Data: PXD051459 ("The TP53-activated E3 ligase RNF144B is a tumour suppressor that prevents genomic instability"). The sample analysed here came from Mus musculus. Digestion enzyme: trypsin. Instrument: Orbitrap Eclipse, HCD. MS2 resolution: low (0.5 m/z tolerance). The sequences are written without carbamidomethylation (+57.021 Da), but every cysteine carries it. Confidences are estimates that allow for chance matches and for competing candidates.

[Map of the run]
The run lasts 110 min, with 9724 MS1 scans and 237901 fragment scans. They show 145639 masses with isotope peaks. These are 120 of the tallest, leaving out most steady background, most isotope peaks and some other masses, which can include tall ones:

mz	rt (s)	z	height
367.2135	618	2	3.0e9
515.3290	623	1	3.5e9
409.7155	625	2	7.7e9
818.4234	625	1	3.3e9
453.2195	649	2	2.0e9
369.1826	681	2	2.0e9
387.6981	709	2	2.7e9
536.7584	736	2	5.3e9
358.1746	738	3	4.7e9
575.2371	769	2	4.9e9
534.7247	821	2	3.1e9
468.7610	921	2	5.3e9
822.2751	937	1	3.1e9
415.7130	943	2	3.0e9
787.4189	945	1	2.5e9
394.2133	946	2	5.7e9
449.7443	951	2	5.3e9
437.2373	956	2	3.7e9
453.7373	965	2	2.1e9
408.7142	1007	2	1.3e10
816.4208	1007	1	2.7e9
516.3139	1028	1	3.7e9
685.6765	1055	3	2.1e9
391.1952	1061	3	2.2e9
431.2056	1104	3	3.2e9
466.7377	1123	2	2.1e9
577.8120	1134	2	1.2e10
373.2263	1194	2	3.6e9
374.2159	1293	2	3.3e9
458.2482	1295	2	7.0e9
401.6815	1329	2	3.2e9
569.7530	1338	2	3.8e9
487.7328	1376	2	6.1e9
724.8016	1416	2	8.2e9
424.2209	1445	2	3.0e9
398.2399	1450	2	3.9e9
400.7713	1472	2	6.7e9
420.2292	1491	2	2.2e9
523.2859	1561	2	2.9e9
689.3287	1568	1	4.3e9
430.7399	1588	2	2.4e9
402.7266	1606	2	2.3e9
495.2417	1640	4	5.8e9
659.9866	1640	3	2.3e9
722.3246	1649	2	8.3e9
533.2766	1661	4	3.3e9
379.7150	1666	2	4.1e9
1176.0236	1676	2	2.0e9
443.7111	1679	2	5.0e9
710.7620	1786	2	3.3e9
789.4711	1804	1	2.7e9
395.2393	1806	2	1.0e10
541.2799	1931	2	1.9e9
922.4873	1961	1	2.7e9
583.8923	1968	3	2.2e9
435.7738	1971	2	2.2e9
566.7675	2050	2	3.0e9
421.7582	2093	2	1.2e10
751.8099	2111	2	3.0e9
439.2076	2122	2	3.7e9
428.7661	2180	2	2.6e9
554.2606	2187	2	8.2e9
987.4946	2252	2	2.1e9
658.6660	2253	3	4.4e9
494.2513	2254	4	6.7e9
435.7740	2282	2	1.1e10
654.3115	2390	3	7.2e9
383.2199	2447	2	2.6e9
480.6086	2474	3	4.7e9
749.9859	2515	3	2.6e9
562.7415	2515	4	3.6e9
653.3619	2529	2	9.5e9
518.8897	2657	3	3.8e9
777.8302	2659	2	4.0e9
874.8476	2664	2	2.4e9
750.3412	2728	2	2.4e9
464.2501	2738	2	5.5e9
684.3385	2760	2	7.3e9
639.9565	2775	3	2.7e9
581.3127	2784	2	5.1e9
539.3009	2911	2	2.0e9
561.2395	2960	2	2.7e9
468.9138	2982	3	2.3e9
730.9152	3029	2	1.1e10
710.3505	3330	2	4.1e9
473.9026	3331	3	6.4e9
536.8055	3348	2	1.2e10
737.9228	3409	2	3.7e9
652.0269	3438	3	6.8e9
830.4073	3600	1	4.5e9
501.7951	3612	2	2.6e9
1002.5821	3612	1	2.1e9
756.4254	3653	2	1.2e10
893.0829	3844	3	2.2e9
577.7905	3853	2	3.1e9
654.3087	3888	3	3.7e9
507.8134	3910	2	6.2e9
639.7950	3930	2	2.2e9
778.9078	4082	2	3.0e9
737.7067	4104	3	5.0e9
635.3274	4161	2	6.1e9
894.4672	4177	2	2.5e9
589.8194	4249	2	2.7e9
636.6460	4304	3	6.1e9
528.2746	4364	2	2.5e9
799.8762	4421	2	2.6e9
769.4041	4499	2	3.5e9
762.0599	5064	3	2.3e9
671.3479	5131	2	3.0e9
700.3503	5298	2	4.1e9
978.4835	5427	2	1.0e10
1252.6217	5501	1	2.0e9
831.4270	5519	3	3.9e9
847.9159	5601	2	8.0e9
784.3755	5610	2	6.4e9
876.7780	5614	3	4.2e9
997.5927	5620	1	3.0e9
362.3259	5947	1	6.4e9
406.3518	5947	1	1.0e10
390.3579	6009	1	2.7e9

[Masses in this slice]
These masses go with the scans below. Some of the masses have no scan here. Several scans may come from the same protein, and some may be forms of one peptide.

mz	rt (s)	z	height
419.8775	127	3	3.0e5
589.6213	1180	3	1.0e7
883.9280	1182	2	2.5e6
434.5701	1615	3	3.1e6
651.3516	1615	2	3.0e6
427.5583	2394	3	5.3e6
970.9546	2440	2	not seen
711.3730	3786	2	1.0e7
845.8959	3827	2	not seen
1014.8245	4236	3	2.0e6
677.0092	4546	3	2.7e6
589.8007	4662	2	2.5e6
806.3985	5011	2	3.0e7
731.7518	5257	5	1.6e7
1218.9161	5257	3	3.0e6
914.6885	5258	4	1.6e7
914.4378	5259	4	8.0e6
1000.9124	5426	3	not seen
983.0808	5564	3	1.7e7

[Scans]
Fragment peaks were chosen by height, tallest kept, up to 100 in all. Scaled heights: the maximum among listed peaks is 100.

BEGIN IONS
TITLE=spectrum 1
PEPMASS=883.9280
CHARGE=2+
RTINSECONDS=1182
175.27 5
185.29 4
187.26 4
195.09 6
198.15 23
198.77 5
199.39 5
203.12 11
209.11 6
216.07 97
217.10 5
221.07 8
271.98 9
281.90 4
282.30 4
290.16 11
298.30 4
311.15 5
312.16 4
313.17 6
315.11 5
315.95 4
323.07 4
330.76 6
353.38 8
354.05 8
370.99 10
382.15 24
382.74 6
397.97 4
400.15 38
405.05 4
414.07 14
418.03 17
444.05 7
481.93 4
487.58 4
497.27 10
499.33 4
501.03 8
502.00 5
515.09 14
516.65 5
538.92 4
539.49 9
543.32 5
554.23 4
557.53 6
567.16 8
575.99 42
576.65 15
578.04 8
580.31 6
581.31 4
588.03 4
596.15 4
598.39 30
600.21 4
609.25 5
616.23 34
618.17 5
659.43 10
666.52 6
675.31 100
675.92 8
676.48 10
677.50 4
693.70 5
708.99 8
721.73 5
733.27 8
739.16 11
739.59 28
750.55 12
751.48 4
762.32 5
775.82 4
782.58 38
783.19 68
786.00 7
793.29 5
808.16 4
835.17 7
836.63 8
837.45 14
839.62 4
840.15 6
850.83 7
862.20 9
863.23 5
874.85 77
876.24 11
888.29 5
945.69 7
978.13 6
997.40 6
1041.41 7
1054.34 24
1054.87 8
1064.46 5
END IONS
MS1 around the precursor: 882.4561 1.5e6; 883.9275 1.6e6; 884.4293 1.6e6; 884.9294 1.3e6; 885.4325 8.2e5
Peptide call: SDSKPTPGCSGPGPAPVR (0.99)
Protein: tRNA-splicing endonuclease subunit SEN15 (Tsen15, G3X8S8)
Fragment ions: 203.12 -> b2, 271.98 -> b3-18, 290.16 -> b3, 370.99 -> y3, 400.15 -> b4-18, 418.03 -> b4, 497.27 -> b5-18, 515.09 -> b5, 539.49 -> y5, 575.99 -> y12^2, 596.15 -> y6, 598.39 -> b6-18, 616.23 -> b6, 675.31 -> y14^2 or y7-18, 739.59 -> y15^2, 750.55 -> y8, 751.48 -> y8+i, 783.19 -> y16^2, 837.45 -> y9, 874.85 -> precursor-18^2, 997.40 -> y10, 1054.34 -> y11

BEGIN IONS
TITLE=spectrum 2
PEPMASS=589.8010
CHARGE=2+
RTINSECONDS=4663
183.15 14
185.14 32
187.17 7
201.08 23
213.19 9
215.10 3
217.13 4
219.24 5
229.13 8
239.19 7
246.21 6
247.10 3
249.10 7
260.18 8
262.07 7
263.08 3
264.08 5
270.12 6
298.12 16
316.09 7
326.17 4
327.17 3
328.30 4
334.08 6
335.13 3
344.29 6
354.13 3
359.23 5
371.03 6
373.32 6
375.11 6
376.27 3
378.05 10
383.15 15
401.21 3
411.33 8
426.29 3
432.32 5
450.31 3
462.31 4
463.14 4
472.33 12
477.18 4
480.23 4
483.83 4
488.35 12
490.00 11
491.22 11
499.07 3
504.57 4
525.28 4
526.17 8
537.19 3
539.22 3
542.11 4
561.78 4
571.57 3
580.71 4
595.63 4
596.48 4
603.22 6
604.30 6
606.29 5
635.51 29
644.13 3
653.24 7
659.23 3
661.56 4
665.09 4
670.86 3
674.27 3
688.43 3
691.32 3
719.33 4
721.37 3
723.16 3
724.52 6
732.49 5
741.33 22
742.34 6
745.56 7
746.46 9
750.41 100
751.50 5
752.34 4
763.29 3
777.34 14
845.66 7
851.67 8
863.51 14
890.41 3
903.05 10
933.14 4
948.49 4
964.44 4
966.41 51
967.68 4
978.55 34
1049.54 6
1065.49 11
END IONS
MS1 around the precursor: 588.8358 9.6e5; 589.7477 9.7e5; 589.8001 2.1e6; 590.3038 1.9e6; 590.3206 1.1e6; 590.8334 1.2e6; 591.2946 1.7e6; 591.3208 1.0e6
Peptide call: EADIDFDIIK (0.99)
Protein: Filamin-C (Flnc, Q8VHX6)
Fragment ions: 183.15 -> b2-18, 201.08 -> b2, 260.18 -> y2, 298.12 -> b3-18, 316.09 -> b3, 373.32 -> y3, 401.21 -> a4, 411.33 -> b4-18, 488.35 -> y4, 490.00 -> y8^2, 635.51 -> y5, 691.32 -> b6, 732.49 -> y6-18, 750.41 -> y6, 751.50 -> y6+i, 863.51 -> y7, 978.55 -> y8, 1049.54 -> y9

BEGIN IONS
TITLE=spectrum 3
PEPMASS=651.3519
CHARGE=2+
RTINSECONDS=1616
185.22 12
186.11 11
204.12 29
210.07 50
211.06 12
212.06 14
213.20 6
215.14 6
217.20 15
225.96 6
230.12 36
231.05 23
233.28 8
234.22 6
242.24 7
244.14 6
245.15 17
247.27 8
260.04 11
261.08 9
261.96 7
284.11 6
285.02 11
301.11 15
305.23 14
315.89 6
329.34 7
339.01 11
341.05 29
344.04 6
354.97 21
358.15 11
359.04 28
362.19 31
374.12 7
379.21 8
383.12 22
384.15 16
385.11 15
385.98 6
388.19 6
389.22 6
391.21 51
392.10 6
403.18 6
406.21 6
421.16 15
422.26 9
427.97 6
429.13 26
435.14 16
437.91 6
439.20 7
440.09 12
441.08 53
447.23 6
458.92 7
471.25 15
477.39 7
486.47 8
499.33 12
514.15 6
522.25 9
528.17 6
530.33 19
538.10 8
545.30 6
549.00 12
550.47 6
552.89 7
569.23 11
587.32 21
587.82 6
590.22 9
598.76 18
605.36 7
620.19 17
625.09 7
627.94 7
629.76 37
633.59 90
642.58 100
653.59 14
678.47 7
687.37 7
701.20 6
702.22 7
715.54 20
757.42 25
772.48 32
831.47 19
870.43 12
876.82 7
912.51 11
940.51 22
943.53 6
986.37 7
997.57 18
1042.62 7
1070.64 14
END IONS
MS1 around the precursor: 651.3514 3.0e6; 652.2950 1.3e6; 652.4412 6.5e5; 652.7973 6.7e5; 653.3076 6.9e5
Peptide call: RLGGSPFGPAGTGK (0.99)
Protein: Cytoplasmic dynein 1 heavy chain 1 (Dync1h1, Q9JHU4)
Fragment ions: 204.12 -> y2, 242.24 -> a2, 305.23 -> y3, 362.19 -> y4, 471.25 -> b5, 530.33 -> y6, 587.32 -> y7, 642.58 -> precursor-18^2, 715.54 -> b7, 772.48 -> b8, 831.47 -> y9, 912.51 -> a10, 940.51 -> b10, 997.57 -> b11, 1070.64 -> a12

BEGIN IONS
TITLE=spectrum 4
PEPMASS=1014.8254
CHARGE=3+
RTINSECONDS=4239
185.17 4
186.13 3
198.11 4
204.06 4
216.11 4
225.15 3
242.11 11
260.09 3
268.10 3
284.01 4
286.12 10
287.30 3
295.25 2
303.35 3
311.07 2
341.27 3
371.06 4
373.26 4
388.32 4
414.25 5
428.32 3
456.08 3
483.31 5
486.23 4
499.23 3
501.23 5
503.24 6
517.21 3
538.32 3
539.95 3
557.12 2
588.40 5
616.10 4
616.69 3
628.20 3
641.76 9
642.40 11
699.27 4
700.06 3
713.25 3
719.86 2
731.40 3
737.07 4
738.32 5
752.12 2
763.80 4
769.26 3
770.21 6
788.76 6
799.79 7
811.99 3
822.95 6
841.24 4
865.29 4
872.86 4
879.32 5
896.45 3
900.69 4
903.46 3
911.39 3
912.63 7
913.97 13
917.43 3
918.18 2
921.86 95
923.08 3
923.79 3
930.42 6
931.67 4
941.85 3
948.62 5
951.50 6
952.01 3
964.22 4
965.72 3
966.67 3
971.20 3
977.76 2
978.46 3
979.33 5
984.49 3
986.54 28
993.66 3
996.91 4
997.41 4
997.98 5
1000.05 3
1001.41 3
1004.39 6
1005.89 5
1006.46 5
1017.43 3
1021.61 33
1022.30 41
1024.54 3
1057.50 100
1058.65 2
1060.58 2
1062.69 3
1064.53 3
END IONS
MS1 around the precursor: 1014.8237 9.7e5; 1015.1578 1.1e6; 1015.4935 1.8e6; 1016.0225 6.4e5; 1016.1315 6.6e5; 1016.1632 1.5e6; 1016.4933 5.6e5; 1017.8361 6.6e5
Peptide call: TALQSGDDAAAAEPFAEDSCAARPLALPAR (0.99)
Protein: Zinc finger HIT domain-containing protein 2 (Znhit2, Q9QY66)
Fragment ions: 286.12 -> b3, 414.25 -> b4, 501.23 -> b5, 641.76 -> y12^2, 913.97 -> y27-18^3, 921.86 -> y17^2, 930.42 -> b10, 1001.41 -> b11, 1021.61 -> y19^2, 1057.50 -> y20^2

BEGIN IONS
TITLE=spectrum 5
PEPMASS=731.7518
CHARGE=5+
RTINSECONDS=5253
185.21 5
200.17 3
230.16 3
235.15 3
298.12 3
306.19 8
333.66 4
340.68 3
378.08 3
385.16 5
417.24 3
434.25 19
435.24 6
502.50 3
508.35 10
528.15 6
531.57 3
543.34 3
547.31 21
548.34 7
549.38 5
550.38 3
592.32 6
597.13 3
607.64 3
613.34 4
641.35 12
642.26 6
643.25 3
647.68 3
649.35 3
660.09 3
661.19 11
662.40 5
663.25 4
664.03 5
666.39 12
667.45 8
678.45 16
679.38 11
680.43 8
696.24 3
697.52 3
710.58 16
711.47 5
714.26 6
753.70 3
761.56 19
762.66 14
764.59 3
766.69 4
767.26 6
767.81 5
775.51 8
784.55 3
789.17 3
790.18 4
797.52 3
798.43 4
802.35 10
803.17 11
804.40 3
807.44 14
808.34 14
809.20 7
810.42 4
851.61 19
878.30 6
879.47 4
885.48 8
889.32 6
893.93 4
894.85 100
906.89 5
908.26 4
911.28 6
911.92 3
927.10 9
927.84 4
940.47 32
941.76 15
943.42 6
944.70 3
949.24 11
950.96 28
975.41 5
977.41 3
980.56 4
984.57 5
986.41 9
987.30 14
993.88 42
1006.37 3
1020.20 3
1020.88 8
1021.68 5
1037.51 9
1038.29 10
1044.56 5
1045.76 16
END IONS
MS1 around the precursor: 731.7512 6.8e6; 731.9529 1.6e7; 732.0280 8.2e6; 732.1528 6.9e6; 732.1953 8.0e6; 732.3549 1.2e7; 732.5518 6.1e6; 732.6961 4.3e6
Peptide call: FGGEHIPNSPFHVLACDPLPHVEEPAEMLQMR (0.99)
Protein: Filamin-C (Flnc, Q8VHX6)
Fragment ions: 306.19 -> y2, 417.24 -> y3-17, 434.25 -> y3, 435.24 -> y3+i, 547.31 -> y4, 548.34 -> y4+i, 641.35 -> b6, 642.26 -> b6+i, 678.45 -> y5, 710.58 -> b13^2, 802.35 -> b15^2 or b22-18^3, 807.44 -> y6, 808.34 -> b22^3

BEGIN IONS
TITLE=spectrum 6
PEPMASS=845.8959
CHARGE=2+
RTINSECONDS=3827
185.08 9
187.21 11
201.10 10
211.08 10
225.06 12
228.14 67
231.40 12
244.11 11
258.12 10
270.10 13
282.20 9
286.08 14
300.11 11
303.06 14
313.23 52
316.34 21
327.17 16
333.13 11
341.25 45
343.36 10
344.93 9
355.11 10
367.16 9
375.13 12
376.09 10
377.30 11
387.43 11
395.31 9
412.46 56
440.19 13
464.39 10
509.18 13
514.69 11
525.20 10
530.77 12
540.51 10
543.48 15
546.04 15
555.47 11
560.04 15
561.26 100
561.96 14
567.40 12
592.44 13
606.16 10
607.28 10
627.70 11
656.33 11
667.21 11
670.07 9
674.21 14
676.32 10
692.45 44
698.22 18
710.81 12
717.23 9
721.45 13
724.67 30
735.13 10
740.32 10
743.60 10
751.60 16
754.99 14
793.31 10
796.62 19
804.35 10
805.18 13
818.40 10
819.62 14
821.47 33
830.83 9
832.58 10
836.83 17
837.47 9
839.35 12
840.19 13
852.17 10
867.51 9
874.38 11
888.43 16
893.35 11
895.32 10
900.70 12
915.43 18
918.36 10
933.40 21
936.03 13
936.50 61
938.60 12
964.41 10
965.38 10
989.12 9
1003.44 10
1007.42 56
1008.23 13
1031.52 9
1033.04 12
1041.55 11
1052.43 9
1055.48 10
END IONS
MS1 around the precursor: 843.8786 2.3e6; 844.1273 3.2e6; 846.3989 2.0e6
Peptide call: GLGLVDEADEMPSTEK (0.99)
Protein: Filamin-C (Flnc, Q8VHX6)
Fragment ions: 228.14 -> b3, 313.23 -> a4, 341.25 -> b4, 377.30 -> y3, 440.19 -> b5, 464.39 -> y4, 555.47 -> b6, 561.26 -> y5, 656.33 -> a7, 692.45 -> y6, 821.47 -> y7, 836.83 -> precursor-18^2, 936.50 -> y8, 1007.42 -> y9, 1008.23 -> y9+i

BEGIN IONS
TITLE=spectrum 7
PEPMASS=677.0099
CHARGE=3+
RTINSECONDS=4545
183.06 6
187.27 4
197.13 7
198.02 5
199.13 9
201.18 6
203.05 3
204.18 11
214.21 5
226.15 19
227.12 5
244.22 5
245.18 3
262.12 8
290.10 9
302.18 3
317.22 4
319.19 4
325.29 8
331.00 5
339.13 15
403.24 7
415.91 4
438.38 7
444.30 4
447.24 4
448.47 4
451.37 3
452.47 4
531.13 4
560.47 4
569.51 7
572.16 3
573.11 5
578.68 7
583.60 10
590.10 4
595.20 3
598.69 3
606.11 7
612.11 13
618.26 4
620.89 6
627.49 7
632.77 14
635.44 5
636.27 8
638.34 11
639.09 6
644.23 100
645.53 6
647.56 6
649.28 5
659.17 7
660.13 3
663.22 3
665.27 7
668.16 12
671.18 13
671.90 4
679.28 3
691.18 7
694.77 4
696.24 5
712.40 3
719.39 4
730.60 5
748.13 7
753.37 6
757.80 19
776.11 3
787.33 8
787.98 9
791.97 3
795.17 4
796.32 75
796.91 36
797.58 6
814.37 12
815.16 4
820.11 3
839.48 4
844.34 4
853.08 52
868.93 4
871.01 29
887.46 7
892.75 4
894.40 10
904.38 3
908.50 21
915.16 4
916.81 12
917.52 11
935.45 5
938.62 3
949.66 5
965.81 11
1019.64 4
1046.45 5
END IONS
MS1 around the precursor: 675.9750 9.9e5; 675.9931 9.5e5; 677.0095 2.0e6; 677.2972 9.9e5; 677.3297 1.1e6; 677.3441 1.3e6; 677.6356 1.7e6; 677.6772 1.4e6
Peptide call: VPQLPITNFN[Deamidated]RDWQDGK (0.80) or VPQLPITN[Deamidated]FNRDWQDGK (0.20)
Protein: Filamin-C (Flnc, Q8VHX6)
Fragment ions for the leading candidate: 197.13 -> b2, 204.18 -> y2, 319.19 -> y3, 325.29 -> b3, 438.38 -> b4, 447.24 -> y4, 583.60 -> y9^2, 644.23 -> y16^3, 671.18 -> precursor-18^3, 787.33 -> y13-18^2, 796.32 -> y13^2, 853.08 -> y14^2, 904.38 -> y7, 916.81 -> y15^2, 965.81 -> y16^2

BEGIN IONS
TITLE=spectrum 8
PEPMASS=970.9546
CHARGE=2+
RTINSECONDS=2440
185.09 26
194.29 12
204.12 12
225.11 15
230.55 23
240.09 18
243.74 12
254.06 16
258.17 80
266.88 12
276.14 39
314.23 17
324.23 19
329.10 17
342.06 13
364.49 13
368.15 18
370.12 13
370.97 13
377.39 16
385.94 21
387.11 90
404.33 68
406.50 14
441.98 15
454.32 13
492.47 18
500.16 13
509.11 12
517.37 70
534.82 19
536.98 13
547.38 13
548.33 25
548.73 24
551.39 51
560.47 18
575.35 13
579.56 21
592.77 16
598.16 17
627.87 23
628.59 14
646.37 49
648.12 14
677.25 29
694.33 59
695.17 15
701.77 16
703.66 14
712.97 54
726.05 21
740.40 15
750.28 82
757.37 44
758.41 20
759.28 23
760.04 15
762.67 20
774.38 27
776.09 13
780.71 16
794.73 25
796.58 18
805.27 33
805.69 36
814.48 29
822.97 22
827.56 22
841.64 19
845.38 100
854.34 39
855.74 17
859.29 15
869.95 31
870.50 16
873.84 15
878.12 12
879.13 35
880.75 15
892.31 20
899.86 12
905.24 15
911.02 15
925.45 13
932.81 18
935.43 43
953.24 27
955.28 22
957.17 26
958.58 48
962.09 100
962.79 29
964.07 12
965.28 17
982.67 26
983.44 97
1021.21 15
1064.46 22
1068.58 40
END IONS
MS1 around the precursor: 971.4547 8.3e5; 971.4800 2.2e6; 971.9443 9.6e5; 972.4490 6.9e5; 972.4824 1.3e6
Peptide call: ALEQHDCEIAQEIQEK (0.99)
Protein: Coiled-coil domain-containing protein 50 (Ccdc50, Q810U5)
Fragment ions: 185.09 -> b2, 276.14 -> y2, 314.23 -> b3, 404.33 -> y3, 517.37 -> y4, 646.37 -> y5, 677.25 -> b6-17, 694.33 -> b6, 695.17 -> b6+i, 712.97 -> b12^2, 750.28 -> y12^2, 774.38 -> y6, 845.38 -> y7, 854.34 -> b7, 879.13 -> y14^2, 935.43 -> y15^2, 958.58 -> y8, 962.09 -> precursor-18^2, 983.44 -> b8

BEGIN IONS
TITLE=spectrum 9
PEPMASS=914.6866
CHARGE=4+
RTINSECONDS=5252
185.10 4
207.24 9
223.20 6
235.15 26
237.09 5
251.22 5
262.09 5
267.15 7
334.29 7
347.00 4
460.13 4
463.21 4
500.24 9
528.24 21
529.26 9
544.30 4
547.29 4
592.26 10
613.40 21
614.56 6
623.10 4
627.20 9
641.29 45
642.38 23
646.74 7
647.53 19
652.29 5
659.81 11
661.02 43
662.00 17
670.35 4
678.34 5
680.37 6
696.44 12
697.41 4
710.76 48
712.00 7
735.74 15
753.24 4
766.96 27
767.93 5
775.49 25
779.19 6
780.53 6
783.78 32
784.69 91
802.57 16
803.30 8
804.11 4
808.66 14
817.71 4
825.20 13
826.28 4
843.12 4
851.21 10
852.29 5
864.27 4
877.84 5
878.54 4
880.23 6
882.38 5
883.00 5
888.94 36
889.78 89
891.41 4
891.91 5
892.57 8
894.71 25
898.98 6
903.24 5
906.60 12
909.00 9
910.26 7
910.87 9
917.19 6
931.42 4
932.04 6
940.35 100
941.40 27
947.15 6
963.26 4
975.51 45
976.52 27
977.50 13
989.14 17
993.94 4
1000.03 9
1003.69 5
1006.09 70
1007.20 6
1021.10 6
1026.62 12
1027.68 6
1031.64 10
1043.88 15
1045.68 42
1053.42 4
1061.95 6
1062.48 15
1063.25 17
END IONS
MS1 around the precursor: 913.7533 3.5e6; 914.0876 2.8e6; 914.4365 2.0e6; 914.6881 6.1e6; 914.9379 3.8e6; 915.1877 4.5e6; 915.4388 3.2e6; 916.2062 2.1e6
Peptide call: FGGEHIPNSPFHVLACDPLPHVEEPAEMLQMR selected as M+1 (0.60) or FGGEHIPN[Deamidated]SPFHVLACDPLPHVEEPAEMLQMR (0.15)
Protein: Filamin-C (Flnc, Q8VHX6), if the peptide is right
Fragment ions for the leading candidate: 262.09 -> b3, 500.24 -> a5, 528.24 -> b5, 529.26 -> b5+i, 547.29 -> y4, 592.26 -> b11^2, 627.20 -> b17^3, 641.29 -> b6, 642.38 -> b6+i, 661.02 -> b12^2, 678.34 -> y5, 710.76 -> b13^2, 766.96 -> b14^2, 783.78 -> y13^2, 802.57 -> b15^2, 851.21 -> b23^3, 878.54 -> y7, 888.94 -> y15^2, 940.35 -> b17^2, 975.51 -> y8, 976.52 -> y8+i, 1026.62 -> y17^2, 1062.48 -> y18^2

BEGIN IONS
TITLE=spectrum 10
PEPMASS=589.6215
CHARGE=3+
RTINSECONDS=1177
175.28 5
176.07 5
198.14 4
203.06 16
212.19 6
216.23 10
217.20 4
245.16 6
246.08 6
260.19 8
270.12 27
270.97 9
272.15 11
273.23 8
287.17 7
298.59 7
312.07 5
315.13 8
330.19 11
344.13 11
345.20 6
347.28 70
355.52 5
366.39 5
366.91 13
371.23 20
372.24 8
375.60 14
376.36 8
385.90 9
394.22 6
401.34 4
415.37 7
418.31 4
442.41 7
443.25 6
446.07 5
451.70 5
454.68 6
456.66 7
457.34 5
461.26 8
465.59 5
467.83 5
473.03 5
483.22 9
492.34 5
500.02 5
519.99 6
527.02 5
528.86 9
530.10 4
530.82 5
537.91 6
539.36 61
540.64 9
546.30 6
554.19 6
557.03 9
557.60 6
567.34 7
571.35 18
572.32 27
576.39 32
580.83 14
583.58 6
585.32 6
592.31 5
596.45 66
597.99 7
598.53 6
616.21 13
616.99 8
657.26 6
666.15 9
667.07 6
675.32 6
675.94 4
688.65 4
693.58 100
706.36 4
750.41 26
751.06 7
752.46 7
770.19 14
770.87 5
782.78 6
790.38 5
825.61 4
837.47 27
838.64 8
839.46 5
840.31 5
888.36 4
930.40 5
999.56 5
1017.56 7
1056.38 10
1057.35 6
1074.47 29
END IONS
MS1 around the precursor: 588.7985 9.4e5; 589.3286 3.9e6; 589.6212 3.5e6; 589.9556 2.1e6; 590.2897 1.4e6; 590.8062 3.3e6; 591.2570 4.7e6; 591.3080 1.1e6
The same neutral mass as scan 1, at another charge and at about the same time. Recurring here: that scan's b2, b6, y3, y5, y6, y8, y9 and y12^2.
Peptide call: SDSKPTPGCSGPGPAPVR (0.99)
Protein: tRNA-splicing endonuclease subunit SEN15 (Tsen15, G3X8S8)
Fragment ions: 203.06 -> b2, 270.12 -> y5^2, 272.15 -> b3-18, 347.28 -> y7^2, 371.23 -> y3, 385.90 -> b8^2, 528.86 -> b11-18^2, 539.36 -> y5, 576.39 -> y12^2, 596.45 -> y6, 616.21 -> b6, 693.58 -> y7, 750.41 -> y8, 837.47 -> y9, 838.64 -> y9+i, 930.40 -> b9, 1074.47 -> b11

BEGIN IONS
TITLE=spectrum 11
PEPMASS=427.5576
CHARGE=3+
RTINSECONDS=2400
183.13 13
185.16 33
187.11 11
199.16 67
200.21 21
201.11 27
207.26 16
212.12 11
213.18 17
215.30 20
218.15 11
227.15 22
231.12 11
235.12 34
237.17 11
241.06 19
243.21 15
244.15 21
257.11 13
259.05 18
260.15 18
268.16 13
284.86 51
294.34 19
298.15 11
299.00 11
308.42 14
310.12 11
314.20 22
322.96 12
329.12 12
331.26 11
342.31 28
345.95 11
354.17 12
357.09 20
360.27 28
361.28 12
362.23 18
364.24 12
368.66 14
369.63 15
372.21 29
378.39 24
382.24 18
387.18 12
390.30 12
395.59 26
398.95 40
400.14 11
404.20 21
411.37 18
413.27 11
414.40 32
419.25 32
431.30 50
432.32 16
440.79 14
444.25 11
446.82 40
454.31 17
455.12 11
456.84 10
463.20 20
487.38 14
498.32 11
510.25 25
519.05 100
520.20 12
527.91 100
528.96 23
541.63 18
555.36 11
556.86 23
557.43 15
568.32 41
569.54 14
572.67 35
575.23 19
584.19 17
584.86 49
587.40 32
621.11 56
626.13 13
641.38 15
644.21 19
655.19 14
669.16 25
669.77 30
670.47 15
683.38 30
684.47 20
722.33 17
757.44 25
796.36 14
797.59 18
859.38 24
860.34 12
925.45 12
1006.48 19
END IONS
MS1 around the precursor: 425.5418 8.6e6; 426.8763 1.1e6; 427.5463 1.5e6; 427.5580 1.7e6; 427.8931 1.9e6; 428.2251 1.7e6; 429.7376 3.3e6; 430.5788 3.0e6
Peptide call: LLEELDHAANR (0.99)
Protein: Zinc finger HIT domain-containing protein 2 (Znhit2, Q9QY66)
Fragment ions: 199.16 -> a2, 227.15 -> b2, 284.86 -> y5^2, 342.31 -> y6^2 or y3-18, 360.27 -> y3, 398.95 -> y7^2, 431.30 -> y4, 432.32 -> y4+i, 463.20 -> y8^2, 527.91 -> y9^2, 568.32 -> y5, 683.38 -> y6, 796.36 -> y7, 925.45 -> y8

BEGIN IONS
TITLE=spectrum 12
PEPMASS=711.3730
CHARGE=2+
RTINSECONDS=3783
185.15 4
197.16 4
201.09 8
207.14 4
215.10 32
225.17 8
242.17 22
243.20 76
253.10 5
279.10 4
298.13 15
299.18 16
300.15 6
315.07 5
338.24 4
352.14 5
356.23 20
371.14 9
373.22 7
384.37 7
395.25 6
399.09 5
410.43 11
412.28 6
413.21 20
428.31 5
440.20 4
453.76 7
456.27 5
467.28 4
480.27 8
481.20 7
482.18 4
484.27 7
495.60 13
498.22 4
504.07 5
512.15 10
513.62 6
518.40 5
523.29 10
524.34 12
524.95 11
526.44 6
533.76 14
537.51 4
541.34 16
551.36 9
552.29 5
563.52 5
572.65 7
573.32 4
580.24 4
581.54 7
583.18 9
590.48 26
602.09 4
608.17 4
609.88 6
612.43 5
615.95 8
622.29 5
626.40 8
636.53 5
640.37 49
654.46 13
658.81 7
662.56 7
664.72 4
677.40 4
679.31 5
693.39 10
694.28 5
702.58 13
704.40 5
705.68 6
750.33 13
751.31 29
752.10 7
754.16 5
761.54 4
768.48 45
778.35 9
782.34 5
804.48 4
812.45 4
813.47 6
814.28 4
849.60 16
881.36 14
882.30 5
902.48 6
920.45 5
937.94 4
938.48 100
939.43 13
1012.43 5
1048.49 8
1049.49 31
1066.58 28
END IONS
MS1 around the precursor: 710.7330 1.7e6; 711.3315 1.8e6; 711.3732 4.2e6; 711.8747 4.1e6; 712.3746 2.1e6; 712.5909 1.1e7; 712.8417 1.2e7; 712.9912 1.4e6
Peptide call: LELQGIQGAVDHAA (0.99)
Protein: Glyoxalase domain-containing protein 4 (Glod4, Q9CPV4)
Fragment ions: 215.10 -> a2, 225.17 -> b2-18, 243.20 -> b2, 298.13 -> y3, 338.24 -> b3-18, 356.23 -> b3, 395.25 -> y4-18, 413.21 -> y4, 456.27 -> a4, 467.28 -> b4-17, 484.27 -> b4, 512.15 -> y5, 523.29 -> b5-18, 524.34 -> b5-17, 524.95 -> y11-18^2, 533.76 -> y11^2, 541.34 -> b5, 583.18 -> y6, 590.48 -> y12^2, 622.29 -> y7-18, 626.40 -> a6, 640.37 -> y7, 654.46 -> b6, 702.58 -> precursor-18^2, 768.48 -> y8, 881.36 -> y9, 882.30 -> y9+i, 920.45 -> y10-18, 938.48 -> y10, 939.43 -> y10+i, 1049.49 -> y11-17, 1066.58 -> y11

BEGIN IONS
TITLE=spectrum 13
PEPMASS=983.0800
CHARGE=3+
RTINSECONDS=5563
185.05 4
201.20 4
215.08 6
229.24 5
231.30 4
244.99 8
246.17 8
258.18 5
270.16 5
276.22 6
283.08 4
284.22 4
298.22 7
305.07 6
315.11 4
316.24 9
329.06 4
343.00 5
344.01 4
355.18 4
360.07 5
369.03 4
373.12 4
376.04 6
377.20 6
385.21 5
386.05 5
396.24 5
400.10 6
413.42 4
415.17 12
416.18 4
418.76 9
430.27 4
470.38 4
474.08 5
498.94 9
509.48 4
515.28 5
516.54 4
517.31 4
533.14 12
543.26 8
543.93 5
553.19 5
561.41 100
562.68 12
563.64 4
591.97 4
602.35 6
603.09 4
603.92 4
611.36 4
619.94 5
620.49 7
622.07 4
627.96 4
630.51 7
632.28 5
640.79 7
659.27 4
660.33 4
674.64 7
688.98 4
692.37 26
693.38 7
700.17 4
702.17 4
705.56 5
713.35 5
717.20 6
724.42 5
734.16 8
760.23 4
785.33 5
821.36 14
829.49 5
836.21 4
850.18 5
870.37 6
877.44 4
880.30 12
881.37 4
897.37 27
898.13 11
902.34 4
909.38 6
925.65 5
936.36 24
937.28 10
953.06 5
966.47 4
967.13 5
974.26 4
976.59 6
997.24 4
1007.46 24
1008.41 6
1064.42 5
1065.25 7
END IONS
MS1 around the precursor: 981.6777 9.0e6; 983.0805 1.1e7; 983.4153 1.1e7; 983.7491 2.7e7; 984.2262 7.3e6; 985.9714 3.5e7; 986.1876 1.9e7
Against scan 6, the neutral mass is about 1256.44 Da heavier. The peaks in common include that scan's y5, y6, y7, y8 and y9.
Peptide call: [Acetyl]-MMNNSNYSDASGLGLVDEADEMPSTEK (0.99)
Protein: Filamin-C (Flnc, Q8VHX6)
Fragment ions: 258.18 -> y2-18, 276.22 -> y2, 305.07 -> b2, 533.14 -> b4, 543.26 -> y5-18, 561.41 -> y5, 692.37 -> y6, 693.38 -> y6+i, 821.36 -> y7, 880.30 -> b7-17, 881.37 -> b7-17+i, 897.37 -> b7, 936.36 -> y8, 937.28 -> y8+i, 1007.46 -> y9, 1008.41 -> y9+i

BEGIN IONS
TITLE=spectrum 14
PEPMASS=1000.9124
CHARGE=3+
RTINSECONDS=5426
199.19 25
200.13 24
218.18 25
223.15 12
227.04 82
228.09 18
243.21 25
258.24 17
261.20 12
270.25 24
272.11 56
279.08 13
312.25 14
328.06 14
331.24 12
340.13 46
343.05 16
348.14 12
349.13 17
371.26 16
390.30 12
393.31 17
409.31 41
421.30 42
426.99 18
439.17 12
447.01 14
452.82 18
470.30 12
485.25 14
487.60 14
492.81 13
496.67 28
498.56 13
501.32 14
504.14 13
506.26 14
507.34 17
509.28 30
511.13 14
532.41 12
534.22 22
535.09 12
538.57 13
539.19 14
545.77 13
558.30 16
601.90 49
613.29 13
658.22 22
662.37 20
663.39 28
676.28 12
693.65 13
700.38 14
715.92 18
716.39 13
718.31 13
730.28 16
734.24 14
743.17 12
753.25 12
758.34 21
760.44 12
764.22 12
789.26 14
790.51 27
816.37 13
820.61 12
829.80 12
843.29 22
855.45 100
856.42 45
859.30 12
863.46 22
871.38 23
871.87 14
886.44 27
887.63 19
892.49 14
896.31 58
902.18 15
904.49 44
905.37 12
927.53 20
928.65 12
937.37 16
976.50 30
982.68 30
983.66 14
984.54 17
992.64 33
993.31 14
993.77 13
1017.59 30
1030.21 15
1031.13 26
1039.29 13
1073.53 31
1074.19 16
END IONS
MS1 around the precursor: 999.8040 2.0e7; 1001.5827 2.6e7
Peptide call: GLLHLQQNIEIPEISLPIHPIITNVAK (0.99)
Protein: Cytoplasmic dynein 1 heavy chain 1 (Dync1h1, Q9JHU4)
Fragment ions: 218.18 -> y2, 421.30 -> b4, 452.82 -> b8^2, 509.28 -> b9^2, 532.41 -> y5, 601.90 -> y11^2, 662.37 -> b6 or y18^3, 790.51 -> b7, 855.45 -> y8, 856.42 -> y8+i, 904.49 -> b8, 905.37 -> b8+i, 992.64 -> y9, 1017.59 -> b9, 1073.53 -> b19^2

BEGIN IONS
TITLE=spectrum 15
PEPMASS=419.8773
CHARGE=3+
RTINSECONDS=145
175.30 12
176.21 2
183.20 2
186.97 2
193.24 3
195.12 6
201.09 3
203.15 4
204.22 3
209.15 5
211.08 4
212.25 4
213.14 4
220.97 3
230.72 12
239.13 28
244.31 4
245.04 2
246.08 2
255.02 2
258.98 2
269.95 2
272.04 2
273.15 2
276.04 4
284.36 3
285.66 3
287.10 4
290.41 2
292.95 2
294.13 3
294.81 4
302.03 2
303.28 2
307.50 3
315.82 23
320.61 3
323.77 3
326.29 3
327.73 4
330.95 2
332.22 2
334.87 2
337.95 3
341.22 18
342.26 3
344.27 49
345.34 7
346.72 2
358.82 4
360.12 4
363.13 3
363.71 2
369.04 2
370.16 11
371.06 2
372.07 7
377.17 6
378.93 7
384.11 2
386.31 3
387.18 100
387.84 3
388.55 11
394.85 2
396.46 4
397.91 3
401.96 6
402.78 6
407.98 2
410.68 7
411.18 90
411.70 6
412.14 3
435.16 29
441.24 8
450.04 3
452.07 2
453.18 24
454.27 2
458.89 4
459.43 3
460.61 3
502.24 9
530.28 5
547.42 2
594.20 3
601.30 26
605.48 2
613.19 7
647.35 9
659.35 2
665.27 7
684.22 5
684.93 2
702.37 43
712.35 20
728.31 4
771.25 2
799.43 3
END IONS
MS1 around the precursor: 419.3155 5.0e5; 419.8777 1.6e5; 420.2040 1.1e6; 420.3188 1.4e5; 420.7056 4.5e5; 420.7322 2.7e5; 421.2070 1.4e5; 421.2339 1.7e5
Peptide call: RQSSADGSQPPK (0.95)
Protein: Retinoblastoma-binding protein 5 (Rbbp5, Q8BX09)
Fragment ions: 341.22 -> y3, 344.27 -> a3, 372.07 -> b3, 435.16 -> y9-17^2 or y9-18^2, 441.24 -> b4-18, 502.24 -> a5, 530.28 -> b5, 613.19 -> y6, 702.37 -> b7, 728.31 -> y7, 799.43 -> y8

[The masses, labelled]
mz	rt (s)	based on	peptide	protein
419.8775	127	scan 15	RQSSADGSQPPK	Rbbp5
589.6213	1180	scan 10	SDSKPTPGCSGPGPAPVR	Tsen15
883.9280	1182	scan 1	SDSKPTPGCSGPGPAPVR	Tsen15
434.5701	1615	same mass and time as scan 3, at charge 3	RLGGSPFGPAGTGK	Dync1h1
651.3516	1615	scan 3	RLGGSPFGPAGTGK	Dync1h1
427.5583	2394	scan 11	LLEELDHAANR	Znhit2
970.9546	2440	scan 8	ALEQHDCEIAQEIQEK	Ccdc50
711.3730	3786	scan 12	LELQGIQGAVDHAA	Glod4
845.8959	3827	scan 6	GLGLVDEADEMPSTEK	Flnc
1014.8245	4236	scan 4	TALQSGDDAAAAEPFAEDSCAARPLALPAR	Znhit2
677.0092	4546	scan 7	VPQLPITNFN[Deamidated]RDWQDGK (site uncertain)	Flnc
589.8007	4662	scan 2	EADIDFDIIK	Flnc
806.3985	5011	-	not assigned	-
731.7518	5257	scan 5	FGGEHIPNSPFHVLACDPLPHVEEPAEMLQMR	Flnc
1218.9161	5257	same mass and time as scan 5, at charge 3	FGGEHIPNSPFHVLACDPLPHVEEPAEMLQMR	Flnc
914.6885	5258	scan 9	FGGEHIPNSPFHVLACDPLPHVEEPAEMLQMR selected as M+1 (uncertain)	Flnc, if the peptide is right
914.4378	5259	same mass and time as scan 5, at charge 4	FGGEHIPNSPFHVLACDPLPHVEEPAEMLQMR	Flnc
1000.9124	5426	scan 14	GLLHLQQNIEIPEISLPIHPIITNVAK	Dync1h1
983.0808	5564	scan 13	[Acetyl]-MMNNSNYSDASGLGLVDEADEMPSTEK	Flnc

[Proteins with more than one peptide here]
- Scans 2, 5, 6, 7 and 13: 5 peptides of Filamin-C (Flnc, Q8VHX6). These scans cover residues 1-27, 174-190, 815-824 and 1721-1752 of its 2726 residues. Scan 9 may belong here too.
- Scans 3 and 14: 2 peptides of Cytoplasmic dynein 1 heavy chain 1 (Dync1h1, Q9JHU4). These scans cover residues 190-216 and 1897-1910 of its 4644 residues.
- Scans 4 and 11: 2 peptides of Zinc finger HIT domain-containing protein 2 (Znhit2, Q9QY66). These scans cover residues 139-149 and 161-190 of its 399 residues.